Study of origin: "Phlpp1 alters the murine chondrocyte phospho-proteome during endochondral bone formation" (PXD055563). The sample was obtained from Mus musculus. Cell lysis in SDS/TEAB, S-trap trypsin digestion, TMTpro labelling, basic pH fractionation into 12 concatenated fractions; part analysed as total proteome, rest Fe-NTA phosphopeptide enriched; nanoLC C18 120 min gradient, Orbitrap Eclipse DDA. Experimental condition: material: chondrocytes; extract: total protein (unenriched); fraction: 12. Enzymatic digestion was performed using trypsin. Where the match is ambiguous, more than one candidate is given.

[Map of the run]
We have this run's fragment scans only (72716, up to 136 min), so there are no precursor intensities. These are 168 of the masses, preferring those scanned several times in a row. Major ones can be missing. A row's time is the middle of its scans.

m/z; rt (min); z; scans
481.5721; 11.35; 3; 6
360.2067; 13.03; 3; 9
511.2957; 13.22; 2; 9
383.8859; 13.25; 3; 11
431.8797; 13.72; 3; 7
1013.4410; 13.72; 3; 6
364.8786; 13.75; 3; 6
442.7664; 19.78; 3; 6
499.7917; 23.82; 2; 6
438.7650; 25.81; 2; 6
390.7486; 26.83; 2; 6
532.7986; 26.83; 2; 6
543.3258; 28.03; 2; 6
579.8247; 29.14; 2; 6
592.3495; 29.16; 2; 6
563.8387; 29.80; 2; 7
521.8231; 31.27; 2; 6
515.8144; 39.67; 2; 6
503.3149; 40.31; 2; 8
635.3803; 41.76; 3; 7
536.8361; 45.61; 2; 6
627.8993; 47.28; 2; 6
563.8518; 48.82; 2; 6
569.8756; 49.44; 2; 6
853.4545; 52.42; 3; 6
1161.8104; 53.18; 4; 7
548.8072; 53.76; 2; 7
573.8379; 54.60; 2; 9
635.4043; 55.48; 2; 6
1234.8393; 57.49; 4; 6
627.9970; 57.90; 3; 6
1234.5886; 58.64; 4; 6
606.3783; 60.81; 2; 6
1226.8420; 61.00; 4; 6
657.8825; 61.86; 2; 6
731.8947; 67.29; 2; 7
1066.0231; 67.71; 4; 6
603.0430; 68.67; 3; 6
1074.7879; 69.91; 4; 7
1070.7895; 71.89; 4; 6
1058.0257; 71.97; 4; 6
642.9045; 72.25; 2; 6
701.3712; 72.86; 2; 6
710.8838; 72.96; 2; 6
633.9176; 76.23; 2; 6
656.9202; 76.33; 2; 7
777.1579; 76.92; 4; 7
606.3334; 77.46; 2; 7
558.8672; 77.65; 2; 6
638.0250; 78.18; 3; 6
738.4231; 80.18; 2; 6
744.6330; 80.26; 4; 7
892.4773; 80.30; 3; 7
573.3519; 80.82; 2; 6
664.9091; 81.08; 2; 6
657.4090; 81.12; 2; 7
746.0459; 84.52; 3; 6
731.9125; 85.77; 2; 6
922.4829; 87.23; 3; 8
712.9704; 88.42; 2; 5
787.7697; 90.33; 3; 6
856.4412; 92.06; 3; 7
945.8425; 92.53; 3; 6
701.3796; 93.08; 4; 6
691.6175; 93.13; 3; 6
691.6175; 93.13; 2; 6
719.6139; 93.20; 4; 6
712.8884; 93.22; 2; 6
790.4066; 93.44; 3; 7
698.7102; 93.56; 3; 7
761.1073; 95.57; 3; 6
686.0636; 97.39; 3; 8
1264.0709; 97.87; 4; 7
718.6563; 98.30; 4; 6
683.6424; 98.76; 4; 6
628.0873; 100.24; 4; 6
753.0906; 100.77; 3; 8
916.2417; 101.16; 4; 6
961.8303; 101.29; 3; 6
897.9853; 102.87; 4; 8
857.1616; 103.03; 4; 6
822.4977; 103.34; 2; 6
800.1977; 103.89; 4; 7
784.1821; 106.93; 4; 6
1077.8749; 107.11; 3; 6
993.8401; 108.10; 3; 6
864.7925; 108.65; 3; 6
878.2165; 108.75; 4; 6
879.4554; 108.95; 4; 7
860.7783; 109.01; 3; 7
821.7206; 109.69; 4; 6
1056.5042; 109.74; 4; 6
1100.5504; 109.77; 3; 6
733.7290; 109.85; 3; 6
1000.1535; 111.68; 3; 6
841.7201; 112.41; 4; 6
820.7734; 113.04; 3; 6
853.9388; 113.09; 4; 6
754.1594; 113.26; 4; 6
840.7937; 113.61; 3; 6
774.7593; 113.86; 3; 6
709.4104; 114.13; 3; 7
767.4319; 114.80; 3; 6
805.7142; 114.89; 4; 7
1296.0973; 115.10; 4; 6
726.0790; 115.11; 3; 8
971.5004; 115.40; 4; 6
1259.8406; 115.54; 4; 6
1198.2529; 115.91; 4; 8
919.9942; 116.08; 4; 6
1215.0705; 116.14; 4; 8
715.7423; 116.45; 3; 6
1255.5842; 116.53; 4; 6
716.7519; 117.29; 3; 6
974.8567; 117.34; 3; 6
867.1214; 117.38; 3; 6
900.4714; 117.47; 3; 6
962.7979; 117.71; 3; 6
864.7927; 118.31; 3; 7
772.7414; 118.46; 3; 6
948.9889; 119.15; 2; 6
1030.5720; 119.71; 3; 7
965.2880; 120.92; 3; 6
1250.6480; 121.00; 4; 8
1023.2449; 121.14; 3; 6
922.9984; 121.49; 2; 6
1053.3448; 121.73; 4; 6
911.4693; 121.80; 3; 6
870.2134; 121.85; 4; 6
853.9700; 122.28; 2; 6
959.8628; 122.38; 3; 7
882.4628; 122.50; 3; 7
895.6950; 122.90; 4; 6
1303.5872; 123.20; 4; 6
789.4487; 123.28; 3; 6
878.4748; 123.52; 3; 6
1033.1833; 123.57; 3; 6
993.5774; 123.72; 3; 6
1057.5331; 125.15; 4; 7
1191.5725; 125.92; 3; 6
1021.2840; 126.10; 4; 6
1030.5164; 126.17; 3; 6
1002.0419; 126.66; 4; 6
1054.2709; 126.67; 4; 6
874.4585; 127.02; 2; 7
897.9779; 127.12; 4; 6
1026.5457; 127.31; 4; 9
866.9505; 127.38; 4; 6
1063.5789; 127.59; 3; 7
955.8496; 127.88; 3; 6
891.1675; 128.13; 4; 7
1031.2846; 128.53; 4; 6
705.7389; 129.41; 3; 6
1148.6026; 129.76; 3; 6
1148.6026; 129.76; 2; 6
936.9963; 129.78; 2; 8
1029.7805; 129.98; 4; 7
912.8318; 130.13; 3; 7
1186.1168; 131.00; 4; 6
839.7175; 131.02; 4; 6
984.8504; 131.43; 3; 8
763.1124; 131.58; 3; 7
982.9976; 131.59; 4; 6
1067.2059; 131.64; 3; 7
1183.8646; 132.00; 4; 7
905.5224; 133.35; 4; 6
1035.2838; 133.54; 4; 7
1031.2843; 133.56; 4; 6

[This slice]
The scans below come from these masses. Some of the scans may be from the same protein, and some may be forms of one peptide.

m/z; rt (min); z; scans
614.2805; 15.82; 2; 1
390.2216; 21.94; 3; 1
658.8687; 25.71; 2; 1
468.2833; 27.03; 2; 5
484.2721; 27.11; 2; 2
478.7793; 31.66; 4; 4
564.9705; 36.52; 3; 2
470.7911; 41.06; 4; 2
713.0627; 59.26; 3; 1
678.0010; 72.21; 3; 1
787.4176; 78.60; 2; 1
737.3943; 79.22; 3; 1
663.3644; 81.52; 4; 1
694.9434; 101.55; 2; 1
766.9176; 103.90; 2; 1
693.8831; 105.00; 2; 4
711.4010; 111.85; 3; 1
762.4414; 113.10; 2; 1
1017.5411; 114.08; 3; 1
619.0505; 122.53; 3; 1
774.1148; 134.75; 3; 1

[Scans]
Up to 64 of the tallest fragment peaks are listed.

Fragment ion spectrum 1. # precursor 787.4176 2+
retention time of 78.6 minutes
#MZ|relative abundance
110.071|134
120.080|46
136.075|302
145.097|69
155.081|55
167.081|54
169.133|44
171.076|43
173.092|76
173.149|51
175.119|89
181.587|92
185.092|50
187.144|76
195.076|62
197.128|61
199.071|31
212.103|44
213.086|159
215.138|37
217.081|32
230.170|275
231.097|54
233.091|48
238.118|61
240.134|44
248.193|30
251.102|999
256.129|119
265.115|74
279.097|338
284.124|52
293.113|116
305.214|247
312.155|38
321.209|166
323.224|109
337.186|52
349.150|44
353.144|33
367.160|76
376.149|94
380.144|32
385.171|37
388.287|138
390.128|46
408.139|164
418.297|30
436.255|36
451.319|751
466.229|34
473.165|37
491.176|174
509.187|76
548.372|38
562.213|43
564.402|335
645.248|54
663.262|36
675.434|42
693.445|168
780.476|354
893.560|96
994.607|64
Assignments: 451.319 y1 | 564.402 y2 | 693.445 y3 | 780.476 y4 | 893.560 y5 | 994.607 y6 | 279.097 b2 | 408.139 b3 | 509.187 b4 | 675.434 y3-H2O | 390.128 b3-H2O | 491.176 b4-H2O | 562.213 b5-H2O | 663.262 b6-H2O | 251.102 a2 | 380.144 a3 | 145.097 int. TA-CO | 155.081 int. TA-H2O | 173.092 int. TA | 187.144 int. TL-CO | 197.128 int. TL-H2O | 199.071 int. SE-H2O | 213.086 int. ET-H2O | 215.138 int. TL | 217.081 int. SE | 231.097 int. ET | 265.115 int. YE-CO | 293.113 int. YE | 136.075 immonium Y | 305.214 tag ion
Ranking:
1. DYETATLSEIK[+304.2071] (confident)
Protein: Alpha-actinin-1 (Actn1, Q7TPR4)

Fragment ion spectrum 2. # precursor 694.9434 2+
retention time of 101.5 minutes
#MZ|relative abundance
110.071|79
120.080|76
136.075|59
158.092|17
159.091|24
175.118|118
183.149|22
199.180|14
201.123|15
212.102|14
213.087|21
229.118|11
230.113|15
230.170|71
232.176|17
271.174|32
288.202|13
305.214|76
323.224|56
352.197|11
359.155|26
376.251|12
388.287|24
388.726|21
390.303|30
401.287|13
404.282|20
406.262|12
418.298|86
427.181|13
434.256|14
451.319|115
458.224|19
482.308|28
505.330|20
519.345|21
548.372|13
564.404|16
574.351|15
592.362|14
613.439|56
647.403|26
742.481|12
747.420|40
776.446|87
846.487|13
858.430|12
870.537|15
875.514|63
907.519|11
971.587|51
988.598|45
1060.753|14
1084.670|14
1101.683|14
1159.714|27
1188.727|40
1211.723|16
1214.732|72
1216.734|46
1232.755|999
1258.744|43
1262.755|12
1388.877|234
Assignments: 175.118 y1 | 288.202 y2 | 401.287 y3 | 613.439 y5 | 742.481 y6 | 870.537 y7 | 971.587 y8 | 418.298 b1 | 519.345 b2 | 647.403 b3 | 776.446 b4 | 875.514 b5 | 988.598 b6 | 1101.683 b7 | 158.092 y1-NH3 | 271.174 y2-NH3 | 390.303 a1 | 1388.877 precursor | 359.155 int. TQE | 458.224 int. TQEV | 305.214 tag ion
Ranking:
1. [+304.2071]-LTQEVLLLR (confident)
Protein: Myomegalin (Pde4dip, Q80YT7)

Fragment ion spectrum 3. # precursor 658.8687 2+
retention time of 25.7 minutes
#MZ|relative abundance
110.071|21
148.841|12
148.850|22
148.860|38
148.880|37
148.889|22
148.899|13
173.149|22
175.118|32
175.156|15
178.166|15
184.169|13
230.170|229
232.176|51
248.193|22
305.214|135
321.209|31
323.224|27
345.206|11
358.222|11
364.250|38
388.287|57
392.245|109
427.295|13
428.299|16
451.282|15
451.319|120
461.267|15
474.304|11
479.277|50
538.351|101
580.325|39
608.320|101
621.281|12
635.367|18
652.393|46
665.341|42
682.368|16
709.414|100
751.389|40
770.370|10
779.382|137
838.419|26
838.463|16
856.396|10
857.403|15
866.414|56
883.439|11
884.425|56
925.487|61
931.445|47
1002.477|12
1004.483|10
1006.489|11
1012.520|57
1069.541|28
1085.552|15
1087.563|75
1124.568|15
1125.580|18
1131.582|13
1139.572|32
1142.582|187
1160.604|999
Assignments: 451.319 y1 | 538.351 y2 | 652.393 y3 | 709.414 y4 | 838.463 y5 | 925.487 y6 | 392.245 b1 | 479.277 b2 | 608.320 b3 | 665.341 b4 | 779.382 b5 | 866.414 b6 | 635.367 y3-NH3 | 461.267 b2-H2O | 364.250 a1 | 451.282 a2 | 580.325 a3 | 751.389 a5 | 838.419 a6 | 305.214 tag ion
Ranking:
1. [+304.2071]-SSEGNSK[+304.2071] (confident)
Protein: Myomegalin (Pde4dip, Q80YT7)

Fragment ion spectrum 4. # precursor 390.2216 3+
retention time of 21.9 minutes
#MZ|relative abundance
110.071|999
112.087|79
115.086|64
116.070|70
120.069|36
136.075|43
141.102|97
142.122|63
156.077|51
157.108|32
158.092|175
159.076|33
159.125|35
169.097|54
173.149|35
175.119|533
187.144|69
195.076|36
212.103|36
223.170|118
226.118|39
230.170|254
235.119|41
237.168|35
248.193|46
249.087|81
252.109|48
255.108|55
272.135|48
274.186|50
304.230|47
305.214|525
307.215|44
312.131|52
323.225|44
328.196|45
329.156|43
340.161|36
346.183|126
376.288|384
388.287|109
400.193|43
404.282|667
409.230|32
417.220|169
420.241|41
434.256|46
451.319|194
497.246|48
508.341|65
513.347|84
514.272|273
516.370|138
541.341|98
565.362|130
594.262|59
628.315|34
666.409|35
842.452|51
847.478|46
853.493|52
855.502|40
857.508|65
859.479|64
Assignments: 175.119 y1 | 346.183 y3 | 417.220 y4 | 514.272 y5 | 628.315 y6 | 404.282 b1 | 541.341 b2 | 328.196 b3++ | 157.108 y1-H2O | 158.092 y1-NH3 | 272.135 y2-NH3 | 329.156 y3-NH3 | 400.193 y4-NH3 | 497.246 y5-NH3 | 376.288 a1 | 513.347 a2 | 141.102 int. PA-CO | 169.097 int. PA | 212.103 int. NP | 226.118 int. PAG | 252.109 int. HN | 340.161 int. NPAG | 110.071 immonium H | 112.087 immonium R-NH3 | 305.214 tag ion
Ranking:
1. [+304.2071]-VHNPAGNR (confident)
Protein: Testin (Tes, Q921W7)

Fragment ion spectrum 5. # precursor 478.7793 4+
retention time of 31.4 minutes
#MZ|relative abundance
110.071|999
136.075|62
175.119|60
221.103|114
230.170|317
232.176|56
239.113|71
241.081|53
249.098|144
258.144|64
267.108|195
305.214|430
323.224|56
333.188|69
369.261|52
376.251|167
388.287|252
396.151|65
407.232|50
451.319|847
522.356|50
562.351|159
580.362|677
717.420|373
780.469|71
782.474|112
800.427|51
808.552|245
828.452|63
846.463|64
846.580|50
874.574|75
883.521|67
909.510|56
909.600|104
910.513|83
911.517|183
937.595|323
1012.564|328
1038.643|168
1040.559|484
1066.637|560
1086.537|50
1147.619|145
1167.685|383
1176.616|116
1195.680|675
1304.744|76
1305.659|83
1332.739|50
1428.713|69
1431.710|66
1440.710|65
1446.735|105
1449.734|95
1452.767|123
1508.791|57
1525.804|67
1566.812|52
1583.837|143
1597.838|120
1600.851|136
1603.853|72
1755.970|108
Assignments: 451.319 y1 | 580.362 y2 | 717.420 y3 | 846.463 y4 | 376.251 b1 | 808.552 b2 | 937.595 b3 | 1066.637 b4 | 1195.680 b5 | 1332.739 b6 | 562.351 y2-H2O | 828.452 y4-H2O | 1086.537 y6-H2O | 909.600 a3 | 1038.643 a4 | 1167.685 a5 | 1304.744 a6 | 239.113 int. EH-CO | 249.098 int. EH-H2O | 267.108 int. EH | 396.151 int. EEH | 110.071 immonium H | 305.214 tag ion
Ranking:
1. [+304.2071]-AK[+304.2071]EEEHEK[+304.2071] (confident)
Protein: Calpastatin (Cast, P51125)

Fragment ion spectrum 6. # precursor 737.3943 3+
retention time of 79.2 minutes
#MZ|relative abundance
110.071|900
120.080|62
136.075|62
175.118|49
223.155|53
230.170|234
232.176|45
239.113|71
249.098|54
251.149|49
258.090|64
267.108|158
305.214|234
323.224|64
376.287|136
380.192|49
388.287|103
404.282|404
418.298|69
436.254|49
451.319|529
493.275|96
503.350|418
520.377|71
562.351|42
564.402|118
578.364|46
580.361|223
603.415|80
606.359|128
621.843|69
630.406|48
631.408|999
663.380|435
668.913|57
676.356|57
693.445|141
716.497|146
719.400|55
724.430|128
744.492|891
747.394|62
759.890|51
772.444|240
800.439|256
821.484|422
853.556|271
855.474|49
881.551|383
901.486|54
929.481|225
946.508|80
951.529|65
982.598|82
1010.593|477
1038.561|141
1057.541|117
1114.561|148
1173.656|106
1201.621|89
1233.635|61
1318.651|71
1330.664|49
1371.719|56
Assignments: 451.319 y1 | 564.402 y2 | 724.430 y3 | 821.484 y4 | 436.254 b1 | 493.275 b2 | 606.359 b3 | 663.380 b4 | 800.439 b5 | 929.481 b6 | 1057.541 b7 | 1114.561 b8 | 1318.651 b10 | 578.364 a3 | 772.444 a5 | 901.486 a6 | 110.071 immonium H | 120.080 immonium F | 305.214 tag ion
Ranking:
1. [+304.2071]-MGLGHEQGFGAPC[+57.0215]LK[+304.2071] (confident)
Protein: Testin (Tes, Q921W7)
Apparently also in the isolation window: [+304.2071]-VVQLHEYSEELEK[+304.2071] (3+, m/z 737.74): 503.350 b2 | 580.361 y2 | 631.408 b3 | 693.445 y3 | 744.492 b4 | 881.551 b5 | 951.529 y5 | 1010.593 b6 | 1038.561 y6 | 1173.656 b7 | 1201.621 y7 | 1330.664 y8

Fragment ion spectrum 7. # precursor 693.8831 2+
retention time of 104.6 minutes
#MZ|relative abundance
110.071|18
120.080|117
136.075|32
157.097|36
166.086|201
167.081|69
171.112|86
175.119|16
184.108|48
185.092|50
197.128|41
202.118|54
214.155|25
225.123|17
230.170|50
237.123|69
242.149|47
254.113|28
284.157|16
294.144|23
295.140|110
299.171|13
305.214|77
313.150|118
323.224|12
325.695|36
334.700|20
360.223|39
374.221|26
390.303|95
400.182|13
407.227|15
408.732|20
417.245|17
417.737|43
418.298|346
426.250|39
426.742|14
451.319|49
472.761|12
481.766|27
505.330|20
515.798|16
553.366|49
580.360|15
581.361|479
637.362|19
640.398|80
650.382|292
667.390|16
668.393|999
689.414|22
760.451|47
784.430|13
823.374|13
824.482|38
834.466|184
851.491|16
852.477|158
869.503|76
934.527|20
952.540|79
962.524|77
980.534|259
Assignments: none made
Ranking: unassigned

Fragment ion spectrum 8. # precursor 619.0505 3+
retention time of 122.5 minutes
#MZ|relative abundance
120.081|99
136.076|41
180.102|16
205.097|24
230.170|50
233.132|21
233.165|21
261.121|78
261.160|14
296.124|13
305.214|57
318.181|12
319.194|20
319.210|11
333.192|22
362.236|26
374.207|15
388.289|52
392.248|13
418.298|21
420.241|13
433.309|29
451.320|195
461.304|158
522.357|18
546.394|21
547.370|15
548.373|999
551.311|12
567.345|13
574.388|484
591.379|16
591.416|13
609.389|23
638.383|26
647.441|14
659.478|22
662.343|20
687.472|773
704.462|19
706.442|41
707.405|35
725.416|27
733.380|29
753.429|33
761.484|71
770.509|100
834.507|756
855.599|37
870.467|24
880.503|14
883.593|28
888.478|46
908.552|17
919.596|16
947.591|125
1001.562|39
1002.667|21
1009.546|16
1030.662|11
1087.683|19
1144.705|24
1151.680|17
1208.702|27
Assignments: 451.320 y1 | 548.373 y2 | 647.441 y3 | 704.462 y4 | 761.484 y5 | 908.552 y6 | 362.236 b1 | 461.304 b2 | 574.388 b3 | 687.472 b4 | 834.507 b5 | 947.591 b6 | 1151.680 b8 | 1208.702 b9 | 770.509 b5-CH4SO | 883.593 b6-CH4SO | 1030.662 b7-CH4SO | 1087.683 b8-CH4SO | 1144.705 b9-CH4SO | 433.309 a2 | 546.394 a3 | 659.478 a4 | 919.596 a6 | 205.097 int. FG | 233.165 int. LF-CO | 261.160 int. LF | 318.181 int. LFG | 120.081 immonium F | 305.214 tag ion
Ranking:
1. [+304.2071]-GVLLM[+15.9949]LFGGVPK[+304.2071] (confident)
Protein: DNA replication licensing factor MCM6 (Mcm6, P97311)

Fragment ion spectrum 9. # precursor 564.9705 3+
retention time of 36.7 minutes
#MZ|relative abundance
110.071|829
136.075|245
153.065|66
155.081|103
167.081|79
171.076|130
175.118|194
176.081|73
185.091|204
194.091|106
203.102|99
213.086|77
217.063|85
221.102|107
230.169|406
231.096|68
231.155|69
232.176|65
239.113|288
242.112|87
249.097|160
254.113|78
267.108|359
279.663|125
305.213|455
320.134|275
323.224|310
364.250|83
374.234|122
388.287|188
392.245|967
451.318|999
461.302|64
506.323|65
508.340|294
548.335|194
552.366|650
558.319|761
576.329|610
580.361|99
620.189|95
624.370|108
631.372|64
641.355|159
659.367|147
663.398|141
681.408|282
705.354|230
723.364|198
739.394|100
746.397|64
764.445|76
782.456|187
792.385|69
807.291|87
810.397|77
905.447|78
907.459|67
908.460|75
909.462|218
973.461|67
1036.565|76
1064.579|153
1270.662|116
Assignments: 451.318 y1 | 552.366 y2 | 681.408 y3 | 782.456 y4 | 392.245 b1 | 576.329 b3 | 723.364 b4 | 810.397 b5 | 663.398 y3-H2O | 764.445 y4-H2O | 558.319 b3-H2O | 659.367 b4-CH4SO | 705.354 b4-H2O | 746.397 b5-CH4SO | 792.385 b5-H2O | 364.250 a1 | 461.302 a2 | 548.335 a3 | 167.081 int. PS-H2O | 185.091 int. PS | 203.102 int. TT | 213.086 int. TE-H2O | 231.096 int. TE | 305.213 tag ion
Ranking:
1. [+304.2071]-SPSM[+15.9949]STTETK[+304.2071] (confident)
Protein: Calpastatin (Cast, P51125)

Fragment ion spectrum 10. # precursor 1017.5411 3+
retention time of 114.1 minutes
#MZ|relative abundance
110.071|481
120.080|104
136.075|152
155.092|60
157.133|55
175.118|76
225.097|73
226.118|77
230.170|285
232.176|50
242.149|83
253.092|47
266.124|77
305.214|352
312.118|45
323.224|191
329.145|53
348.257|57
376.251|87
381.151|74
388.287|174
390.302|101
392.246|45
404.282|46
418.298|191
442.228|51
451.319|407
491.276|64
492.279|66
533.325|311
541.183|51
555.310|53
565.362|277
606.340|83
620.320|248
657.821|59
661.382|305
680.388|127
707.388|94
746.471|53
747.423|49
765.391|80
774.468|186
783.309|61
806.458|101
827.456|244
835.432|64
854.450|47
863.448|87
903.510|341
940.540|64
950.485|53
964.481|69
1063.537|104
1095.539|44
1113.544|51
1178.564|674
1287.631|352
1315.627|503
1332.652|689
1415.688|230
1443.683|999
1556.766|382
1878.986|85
Assignments: 451.319 y1 | 565.362 y2 | 680.388 y3 | 827.456 y4 | 940.540 y5 | 418.298 b1 | 533.325 b2 | 661.382 b3 | 774.468 b4 | 903.510 b5 | 1063.537 b6 | 1178.564 b7 | 1315.627 b8 | 1443.683 b9 | 1556.766 b10 | 835.432 b11++ | 390.302 a1 | 746.471 a4 | 1287.631 a8 | 1415.688 a9 | 225.097 int. DH-CO | 242.149 int. QL | 253.092 int. DH | 266.124 int. HQ | 329.145 int. QEA | 381.151 int. DHQ | 442.228 int. IQEA | 541.183 int. C[+57.0215]DHQ | 110.071 immonium H | 120.080 immonium F | 305.214 tag ion
Ranking:
1. [+304.2071]-IDQLEC[+57.0215]DHQLIQEALIFDNK[+304.2071] (confident)
Protein: Alpha-actinin-1 (Actn1, Q7TPR4)

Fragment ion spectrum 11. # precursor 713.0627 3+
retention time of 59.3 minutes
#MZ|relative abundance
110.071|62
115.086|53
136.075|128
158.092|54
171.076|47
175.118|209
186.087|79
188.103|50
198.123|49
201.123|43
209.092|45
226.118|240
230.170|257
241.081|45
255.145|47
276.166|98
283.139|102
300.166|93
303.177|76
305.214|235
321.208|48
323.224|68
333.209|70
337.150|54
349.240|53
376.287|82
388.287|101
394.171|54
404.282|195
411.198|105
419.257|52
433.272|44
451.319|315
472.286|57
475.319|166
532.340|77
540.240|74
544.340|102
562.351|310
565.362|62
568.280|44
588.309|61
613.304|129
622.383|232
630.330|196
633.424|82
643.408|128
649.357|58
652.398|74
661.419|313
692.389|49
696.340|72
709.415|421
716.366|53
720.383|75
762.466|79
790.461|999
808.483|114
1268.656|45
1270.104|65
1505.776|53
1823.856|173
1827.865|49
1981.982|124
Assignments: 451.319 y1 | 565.362 y2 | 622.383 y3 | 709.415 y4 | 808.483 y5 | 404.282 b1 | 475.319 b2 | 562.351 b3 | 661.419 b4 | 790.461 b5 | 692.389 y4-NH3 | 544.340 b3-H2O | 643.408 b4-H2O | 376.287 a1 | 633.424 a4 | 762.466 a5 | 158.092 int. QG-CO | 186.087 int. QG | 198.123 int. PQ-CO | 226.118 int. PQ | 283.139 int. PQG | 411.198 int. PQGQ | 540.240 int. PQGQE | 305.214 tag ion
Ranking:
1. [+304.2071]-VASVEPQGQEVSGNK[+304.2071] (confident)
Protein: Myomegalin (Pde4dip, Q80YT7)

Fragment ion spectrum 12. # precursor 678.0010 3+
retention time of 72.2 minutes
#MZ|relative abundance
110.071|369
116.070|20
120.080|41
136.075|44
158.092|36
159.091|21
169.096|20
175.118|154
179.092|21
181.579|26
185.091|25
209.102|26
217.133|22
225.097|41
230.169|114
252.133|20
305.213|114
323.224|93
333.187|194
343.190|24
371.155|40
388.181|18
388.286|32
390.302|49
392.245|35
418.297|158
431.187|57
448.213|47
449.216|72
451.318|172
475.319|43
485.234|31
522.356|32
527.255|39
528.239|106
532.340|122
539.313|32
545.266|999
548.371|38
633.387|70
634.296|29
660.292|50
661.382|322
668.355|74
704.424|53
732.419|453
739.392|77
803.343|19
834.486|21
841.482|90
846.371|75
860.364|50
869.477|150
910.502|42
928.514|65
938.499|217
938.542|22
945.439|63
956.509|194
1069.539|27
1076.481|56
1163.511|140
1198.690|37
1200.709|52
Assignments: 175.118 y1 | 448.213 y4 | 545.266 y5 | 660.292 y6 | 846.371 y7 | 945.439 y8 | 1076.481 y9 | 1163.511 y10 | 418.297 b1 | 475.319 b2 | 532.340 b3 | 661.382 b4 | 732.419 b5 | 869.477 b6 | 956.509 b7 | 158.092 y1-NH3 | 431.187 y4-NH3 | 527.255 y5-H2O | 528.239 y5-NH3 | 938.499 b7-H2O | 1069.539 b8-H2O | 390.302 a1 | 633.387 a4 | 704.424 a5 | 841.482 a6 | 928.514 a7 | 185.091 int. PS | 209.102 int. AH | 225.097 int. HS | 371.155 int. PSGE | 110.071 immonium H | 159.091 immonium W | 305.213 tag ion
Ranking:
1. [+304.2071]-LGGEAHSMVWDPSGER (confident)
Protein: Aladin (Aaas, P58742)

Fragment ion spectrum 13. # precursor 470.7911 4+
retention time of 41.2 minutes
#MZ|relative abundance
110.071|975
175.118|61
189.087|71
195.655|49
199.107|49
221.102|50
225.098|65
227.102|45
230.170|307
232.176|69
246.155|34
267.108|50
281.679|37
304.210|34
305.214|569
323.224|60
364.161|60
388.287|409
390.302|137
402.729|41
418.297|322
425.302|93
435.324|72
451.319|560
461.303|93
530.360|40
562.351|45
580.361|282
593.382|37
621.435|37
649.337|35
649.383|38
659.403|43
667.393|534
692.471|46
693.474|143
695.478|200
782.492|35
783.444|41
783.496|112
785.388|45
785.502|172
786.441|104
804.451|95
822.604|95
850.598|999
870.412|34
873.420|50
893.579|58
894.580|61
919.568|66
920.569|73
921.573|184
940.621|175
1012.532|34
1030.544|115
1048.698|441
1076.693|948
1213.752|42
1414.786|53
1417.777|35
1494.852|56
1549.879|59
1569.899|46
Assignments: 451.319 y1 | 580.361 y2 | 667.393 y3 | 804.451 y4 | 402.729 y4++ | 1030.544 y6 | 418.297 b1 | 850.598 b2 | 1076.693 b4 | 1213.752 b5 | 562.351 y2-H2O | 281.679 y2-H2O++ | 649.383 y3-H2O | 786.441 y4-H2O | 1012.532 y6-H2O | 390.302 a1 | 822.604 a2 | 1048.698 a4 | 199.107 int. PE-CO | 225.098 int. HS | 227.102 int. PE | 267.108 int. EH | 364.161 int. PEH | 530.360 int. K[+304.2071]P | 659.403 int. K[+304.2071]PE | 110.071 immonium H | 305.214 tag ion
Ranking:
1. [+304.2071]-IK[+304.2071]PEHSEK[+304.2071] (confident)
Protein: Calpastatin (Cast, P51125)

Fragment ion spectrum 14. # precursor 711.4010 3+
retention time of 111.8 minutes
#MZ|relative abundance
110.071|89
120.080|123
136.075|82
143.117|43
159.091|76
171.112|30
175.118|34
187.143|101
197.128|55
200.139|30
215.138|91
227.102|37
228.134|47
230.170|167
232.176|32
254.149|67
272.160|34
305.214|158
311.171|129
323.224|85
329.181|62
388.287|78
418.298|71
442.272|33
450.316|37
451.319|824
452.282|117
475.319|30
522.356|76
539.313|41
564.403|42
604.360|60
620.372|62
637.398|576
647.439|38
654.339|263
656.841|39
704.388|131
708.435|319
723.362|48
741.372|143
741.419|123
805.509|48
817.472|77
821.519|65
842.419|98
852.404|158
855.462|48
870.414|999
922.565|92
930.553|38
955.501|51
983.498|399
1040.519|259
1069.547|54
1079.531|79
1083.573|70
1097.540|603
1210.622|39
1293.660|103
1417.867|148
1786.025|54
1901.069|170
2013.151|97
Assignments: 451.319 y1 | 637.398 y2 | 708.435 y3 | 821.519 y4 | 922.565 y5 | 452.282 b1 | 539.313 b2 | 654.339 b3 | 741.372 b4 | 870.414 b5 | 983.498 b6 | 1040.519 b7 | 1097.540 b8 | 1210.622 b9 | 620.372 y2-NH3 | 723.362 b4-H2O | 852.404 b5-H2O | 1079.531 b8-H2O | 1293.660 b10-H2O | 842.419 a5 | 955.501 a6 | 1069.547 a8 | 143.117 int. IG-CO | 171.112 int. IG | 187.143 int. IT-CO | 197.128 int. IT-H2O | 215.138 int. IT | 228.134 int. IGG | 254.149 int. GIT-H2O | 272.160 int. GIT | 329.181 int. GGIT | 120.080 immonium F | 159.091 immonium W | 305.214 tag ion
Ranking:
1. [+304.2071]-FSDSEIGGITIAWK[+304.2071] (confident)
Protein: Signal transducer and activator of transcription 5A (Stat5a, P42230) (or a close relative)
Apparently also in the isolation window: [+304.2071]-GDINILLIGDPSVAK[+304.2071] (3+, m/z 711.76): 522.356 y2 | 704.388 b4 | 805.509 y5 | 817.472 b5 | 930.553 b6

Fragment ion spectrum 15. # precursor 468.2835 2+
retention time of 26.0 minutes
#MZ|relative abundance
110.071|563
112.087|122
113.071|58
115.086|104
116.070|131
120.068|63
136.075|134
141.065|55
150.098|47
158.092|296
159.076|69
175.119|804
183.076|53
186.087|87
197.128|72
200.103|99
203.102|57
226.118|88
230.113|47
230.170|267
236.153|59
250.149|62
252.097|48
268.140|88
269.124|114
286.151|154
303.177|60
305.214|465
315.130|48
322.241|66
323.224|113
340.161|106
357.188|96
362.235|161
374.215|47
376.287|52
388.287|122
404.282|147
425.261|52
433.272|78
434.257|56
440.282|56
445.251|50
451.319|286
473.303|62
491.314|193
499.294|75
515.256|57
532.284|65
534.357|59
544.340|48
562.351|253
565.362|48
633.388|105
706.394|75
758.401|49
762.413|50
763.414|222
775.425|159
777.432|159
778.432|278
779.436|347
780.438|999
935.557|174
Assignments: 175.119 y1 | 303.177 y3 | 374.215 y4 | 445.251 y5 | 532.284 y6 | 404.282 b1 | 491.314 b2 | 562.351 b3 | 633.388 b4 | 158.092 y1-NH3 | 286.151 y3-NH3 | 357.188 y4-NH3 | 515.256 y6-NH3 | 473.303 b2-H2O | 544.340 b3-H2O | 376.287 a1 | 534.357 a3 | 935.557 precursor | 200.103 int. AAG | 230.113 int. SAA | 112.087 immonium R-NH3 | 305.214 tag ion
Ranking:
1. [+304.2071]-VSAAGAR (likely)
Protein: Glucosamine/galactosamine-6-phosphate isomerase domain-containing protein (Q8C6M6), if the peptide is right

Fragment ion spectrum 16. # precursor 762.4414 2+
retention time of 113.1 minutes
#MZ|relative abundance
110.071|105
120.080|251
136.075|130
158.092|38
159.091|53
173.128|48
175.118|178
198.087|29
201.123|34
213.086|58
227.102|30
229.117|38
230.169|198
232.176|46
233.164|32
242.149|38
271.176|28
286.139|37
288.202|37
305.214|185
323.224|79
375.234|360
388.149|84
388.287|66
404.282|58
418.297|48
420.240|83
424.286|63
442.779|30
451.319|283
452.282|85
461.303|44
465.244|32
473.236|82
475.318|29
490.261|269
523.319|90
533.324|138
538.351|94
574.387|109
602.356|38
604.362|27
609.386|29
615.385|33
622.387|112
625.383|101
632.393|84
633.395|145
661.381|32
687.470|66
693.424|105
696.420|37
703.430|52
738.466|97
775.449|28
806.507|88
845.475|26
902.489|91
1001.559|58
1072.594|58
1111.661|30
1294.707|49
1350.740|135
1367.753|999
Assignments: 175.118 y1 | 288.202 y2 | 375.234 y3 | 490.261 y4 | 902.489 y8 | 1001.559 y9 | 1072.594 y10 | 452.282 b1 | 523.319 b2 | 622.387 b3 | 693.424 b4 | 806.507 b5 | 158.092 y1-NH3 | 271.176 y2-NH3 | 473.236 y4-NH3 | 424.286 a1 | 242.149 int. AVA | 120.080 immonium F | 305.214 tag ion
Ranking:
1. [+304.2071]-FAVALLDDSIR (confident)
Protein: Aladin (Aaas, P58742)

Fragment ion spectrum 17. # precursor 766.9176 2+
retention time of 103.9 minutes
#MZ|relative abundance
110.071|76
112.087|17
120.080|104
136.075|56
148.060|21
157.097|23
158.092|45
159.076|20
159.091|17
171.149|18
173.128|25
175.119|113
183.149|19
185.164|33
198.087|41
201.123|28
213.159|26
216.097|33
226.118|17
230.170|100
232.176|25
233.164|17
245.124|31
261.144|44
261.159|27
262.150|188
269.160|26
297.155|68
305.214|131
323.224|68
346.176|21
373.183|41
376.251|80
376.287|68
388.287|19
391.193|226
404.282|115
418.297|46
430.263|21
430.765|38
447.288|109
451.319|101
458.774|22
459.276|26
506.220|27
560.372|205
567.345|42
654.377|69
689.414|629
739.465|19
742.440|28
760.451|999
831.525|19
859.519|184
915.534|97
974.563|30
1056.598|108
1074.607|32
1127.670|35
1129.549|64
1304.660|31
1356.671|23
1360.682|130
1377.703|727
Assignments: 175.119 y1 | 262.150 y2 | 391.193 y3 | 506.220 y4 | 1129.549 y9 | 404.282 b1 | 567.345 b2 | 654.377 b3 | 158.092 y1-NH3 | 245.124 y2-NH3 | 373.183 y3-H2O | 376.287 a1 | 112.087 immonium R-NH3 | 120.080 immonium F | 136.075 immonium Y | 305.214 tag ion
Ranking:
1. [+304.2071]-VYSLFLDESR (confident)
Protein: RuvB-like 2 (Ruvbl2, Q9WTM5)

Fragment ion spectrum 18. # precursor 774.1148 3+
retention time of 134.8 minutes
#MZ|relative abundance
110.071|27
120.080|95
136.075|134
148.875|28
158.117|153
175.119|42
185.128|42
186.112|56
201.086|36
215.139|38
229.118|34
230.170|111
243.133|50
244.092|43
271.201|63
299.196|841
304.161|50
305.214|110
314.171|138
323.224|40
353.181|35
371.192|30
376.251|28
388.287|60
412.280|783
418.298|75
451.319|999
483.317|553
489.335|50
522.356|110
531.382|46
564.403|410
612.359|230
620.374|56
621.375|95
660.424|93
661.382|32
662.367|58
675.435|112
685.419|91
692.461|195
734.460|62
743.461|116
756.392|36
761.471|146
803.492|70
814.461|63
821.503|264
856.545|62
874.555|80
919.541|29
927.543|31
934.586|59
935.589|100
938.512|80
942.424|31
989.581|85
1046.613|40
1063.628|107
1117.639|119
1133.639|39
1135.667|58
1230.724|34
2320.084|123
Assignments: 451.319 y1 | 522.356 y2 | 685.419 y3 | 814.461 y4 | 927.543 y5 | 418.298 b1 | 531.382 b2 | 660.424 b3 | 761.471 b4 | 874.555 b5 | 989.581 b6 | 1117.639 b7 | 1230.724 b8 | 743.461 b4-H2O | 856.545 b5-H2O | 136.075 immonium Y | 305.214 tag ion
Ranking:
1. [+304.2071]-LLETIDQLYLEYAK[+304.2071] (confident)
Protein: Alpha-actinin-1 (Actn1, Q7TPR4)

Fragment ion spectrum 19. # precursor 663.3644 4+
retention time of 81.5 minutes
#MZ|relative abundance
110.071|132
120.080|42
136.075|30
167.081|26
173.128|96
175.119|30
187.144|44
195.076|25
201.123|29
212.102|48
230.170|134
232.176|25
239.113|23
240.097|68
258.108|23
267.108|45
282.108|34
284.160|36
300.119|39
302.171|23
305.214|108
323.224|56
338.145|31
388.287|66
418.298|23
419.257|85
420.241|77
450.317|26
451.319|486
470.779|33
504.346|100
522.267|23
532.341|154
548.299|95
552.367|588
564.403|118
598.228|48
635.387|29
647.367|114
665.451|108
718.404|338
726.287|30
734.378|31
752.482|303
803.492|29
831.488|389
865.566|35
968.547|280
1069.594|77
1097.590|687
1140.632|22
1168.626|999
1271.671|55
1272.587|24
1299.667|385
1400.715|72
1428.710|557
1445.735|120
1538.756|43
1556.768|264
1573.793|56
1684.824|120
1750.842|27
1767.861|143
Assignments: 451.319 y1 | 552.367 y2 | 665.451 y3 | 752.482 y4 | 865.566 y5 | 420.241 b1 | 548.299 b2 | 647.367 b3 | 718.404 b4 | 831.488 b5 | 968.547 b6 | 1097.590 b7 | 1168.626 b8 | 1299.667 b9 | 1428.710 b10 | 1556.768 b11 | 1684.824 b12 | 1538.756 b11-H2O | 1767.861 b13-H2O | 803.492 a5 | 1069.594 a7 | 1140.632 a8 | 1271.671 a9 | 1400.715 a10 | 173.128 int. IS-CO | 201.123 int. IS | 239.113 int. HE-CO | 240.097 int. EQ-H2O | 258.108 int. EQ | 267.108 int. HE | 284.160 int. TIS-H2O | 302.171 int. TIS | 338.145 int. HEA | 110.071 immonium H | 305.214 tag ion
Ranking:
1. [+304.2071]-DQVAIHEAMEQQTISITK[+304.2071] (confident)
Protein: DNA replication licensing factor MCM6 (Mcm6, P97311)

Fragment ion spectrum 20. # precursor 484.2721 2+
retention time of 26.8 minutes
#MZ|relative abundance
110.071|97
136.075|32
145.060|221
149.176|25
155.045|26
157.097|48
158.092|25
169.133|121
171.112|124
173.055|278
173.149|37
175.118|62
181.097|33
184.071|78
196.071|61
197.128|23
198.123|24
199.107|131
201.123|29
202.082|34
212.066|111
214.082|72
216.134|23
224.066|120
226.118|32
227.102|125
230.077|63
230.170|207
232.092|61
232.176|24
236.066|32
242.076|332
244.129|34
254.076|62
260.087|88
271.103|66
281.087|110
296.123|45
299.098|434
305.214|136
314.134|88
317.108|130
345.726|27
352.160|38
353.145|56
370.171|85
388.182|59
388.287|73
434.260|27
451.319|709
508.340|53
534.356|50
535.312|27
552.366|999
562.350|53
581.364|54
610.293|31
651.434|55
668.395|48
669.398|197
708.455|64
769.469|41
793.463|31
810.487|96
Assignments: 451.319 y1 | 552.366 y2 | 651.434 y3 | 708.455 y4 | 173.055 b2 | 260.087 b3 | 317.108 b4 | 534.356 y2-H2O | 345.726 y4-H2O++ | 155.045 b2-H2O | 242.076 b3-H2O | 299.098 b4-H2O | 145.060 a2 | 232.092 a3 | 157.097 int. GV | 184.071 int. GSG-H2O | 201.123 int. VT | 202.082 int. GSG | 226.118 int. SGV-H2O | 244.129 int. SGV | 305.214 tag ion
Ranking:
1. DGSGVTK[+304.2071] (confident)
Protein: DNA replication licensing factor MCM6 (Mcm6, P97311)

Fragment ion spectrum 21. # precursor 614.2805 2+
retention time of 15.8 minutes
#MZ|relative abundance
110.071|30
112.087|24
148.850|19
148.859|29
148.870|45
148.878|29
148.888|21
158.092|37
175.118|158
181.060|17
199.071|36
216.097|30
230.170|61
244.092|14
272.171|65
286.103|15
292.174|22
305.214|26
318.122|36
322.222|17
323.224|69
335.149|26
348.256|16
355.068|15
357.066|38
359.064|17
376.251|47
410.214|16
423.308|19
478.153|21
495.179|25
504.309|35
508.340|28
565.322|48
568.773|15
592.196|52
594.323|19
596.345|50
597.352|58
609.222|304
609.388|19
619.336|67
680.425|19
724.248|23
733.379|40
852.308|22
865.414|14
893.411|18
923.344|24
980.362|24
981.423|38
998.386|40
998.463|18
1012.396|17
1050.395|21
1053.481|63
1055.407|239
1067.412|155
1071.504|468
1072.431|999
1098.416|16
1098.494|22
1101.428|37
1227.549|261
Assignments: 175.118 y1 | 335.149 y2 | 495.179 y3 | 609.222 y4 | 724.248 y5 | 852.308 y6 | 376.251 b1 | 504.309 b2 | 619.336 b3 | 733.379 b4 | 893.411 b5 | 158.092 y1-NH3 | 318.122 y2-NH3 | 478.153 y3-NH3 | 592.196 y4-NH3 | 348.256 a1 | 865.414 a5 | 1227.549 precursor | 112.087 immonium R-NH3 | 305.214 tag ion
Ranking:
1. [+304.2071]-AQDNC[+57.0215]C[+57.0215]R (confident)
Protein: 3-hydroxy-3-methylglutaryl-coenzyme A reductase (Hmgcr, Q01237)

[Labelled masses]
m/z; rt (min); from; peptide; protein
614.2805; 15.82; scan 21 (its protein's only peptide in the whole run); [+304.2071]-AQDNC[+57.0215]C[+57.0215]R; Hmgcr (rests on one peptide)
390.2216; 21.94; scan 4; [+304.2071]-VHNPAGNR; Tes
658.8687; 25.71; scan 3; [+304.2071]-SSEGNSK[+304.2071]; Pde4dip
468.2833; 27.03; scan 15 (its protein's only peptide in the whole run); [+304.2071]-VSAAGAR (uncertain); Glucosamine/galactosamine-6-phosphate isomerase domain-containing protein (Q8C6M6), if the peptide is right (rests on one peptide)
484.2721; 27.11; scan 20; DGSGVTK[+304.2071]; Mcm6
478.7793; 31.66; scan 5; [+304.2071]-AK[+304.2071]EEEHEK[+304.2071]; Cast
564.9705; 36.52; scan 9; [+304.2071]-SPSM[+15.9949]STTETK[+304.2071]; Cast
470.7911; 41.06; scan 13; [+304.2071]-IK[+304.2071]PEHSEK[+304.2071]; Cast
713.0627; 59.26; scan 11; [+304.2071]-VASVEPQGQEVSGNK[+304.2071]; Pde4dip
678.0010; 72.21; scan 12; [+304.2071]-LGGEAHSMVWDPSGER; Aaas
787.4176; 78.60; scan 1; DYETATLSEIK[+304.2071]; Actn1
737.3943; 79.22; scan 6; [+304.2071]-MGLGHEQGFGAPC[+57.0215]LK[+304.2071]; Tes
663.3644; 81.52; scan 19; [+304.2071]-DQVAIHEAMEQQTISITK[+304.2071]; Mcm6
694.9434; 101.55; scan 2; [+304.2071]-LTQEVLLLR; Pde4dip
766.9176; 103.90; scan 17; [+304.2071]-VYSLFLDESR; Ruvbl2
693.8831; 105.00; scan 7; no label; -
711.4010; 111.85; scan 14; [+304.2071]-FSDSEIGGITIAWK[+304.2071]; Stat5a (or a close relative)
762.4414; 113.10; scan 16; [+304.2071]-FAVALLDDSIR; Aaas
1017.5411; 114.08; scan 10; [+304.2071]-IDQLEC[+57.0215]DHQLIQEALIFDNK[+304.2071]; Actn1
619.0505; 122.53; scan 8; [+304.2071]-GVLLM[+15.9949]LFGGVPK[+304.2071]; Mcm6
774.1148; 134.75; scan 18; [+304.2071]-LLETIDQLYLEYAK[+304.2071]; Actn1

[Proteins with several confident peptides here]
- Scans 1, 10 and 18: 3 peptides of Alpha-actinin-1 (Actn1, Q7TPR4). These scans cover residues 421-431, 503-516 and 685-704 of its 892 residues.
- Scans 2, 3 and 11: 3 peptides of Myomegalin (Pde4dip, Q80YT7). These scans cover residues 832-840, 843-857 and 1074-1080 of its 2224 residues.
- Scans 4 and 6: 2 peptides of Testin (Tes, Q921W7). These scans cover residues 10-24 and 205-212 of its 419 residues.
- Scans 5, 9 and 13: 3 peptides of Calpastatin (Cast, P51125). These scans cover residues 81-90, 540-547 and 677-684 of its 788 residues.
- Scans 8, 19 and 20: 3 peptides of DNA replication licensing factor MCM6 (Mcm6, P97311). These scans cover residues 367-378, 469-486 and 605-611 of its 821 residues.
- Scans 12 and 16: 2 peptides of Aladin (Aaas, P58742). These scans cover residues 166-176 and 395-410 of its 546 residues.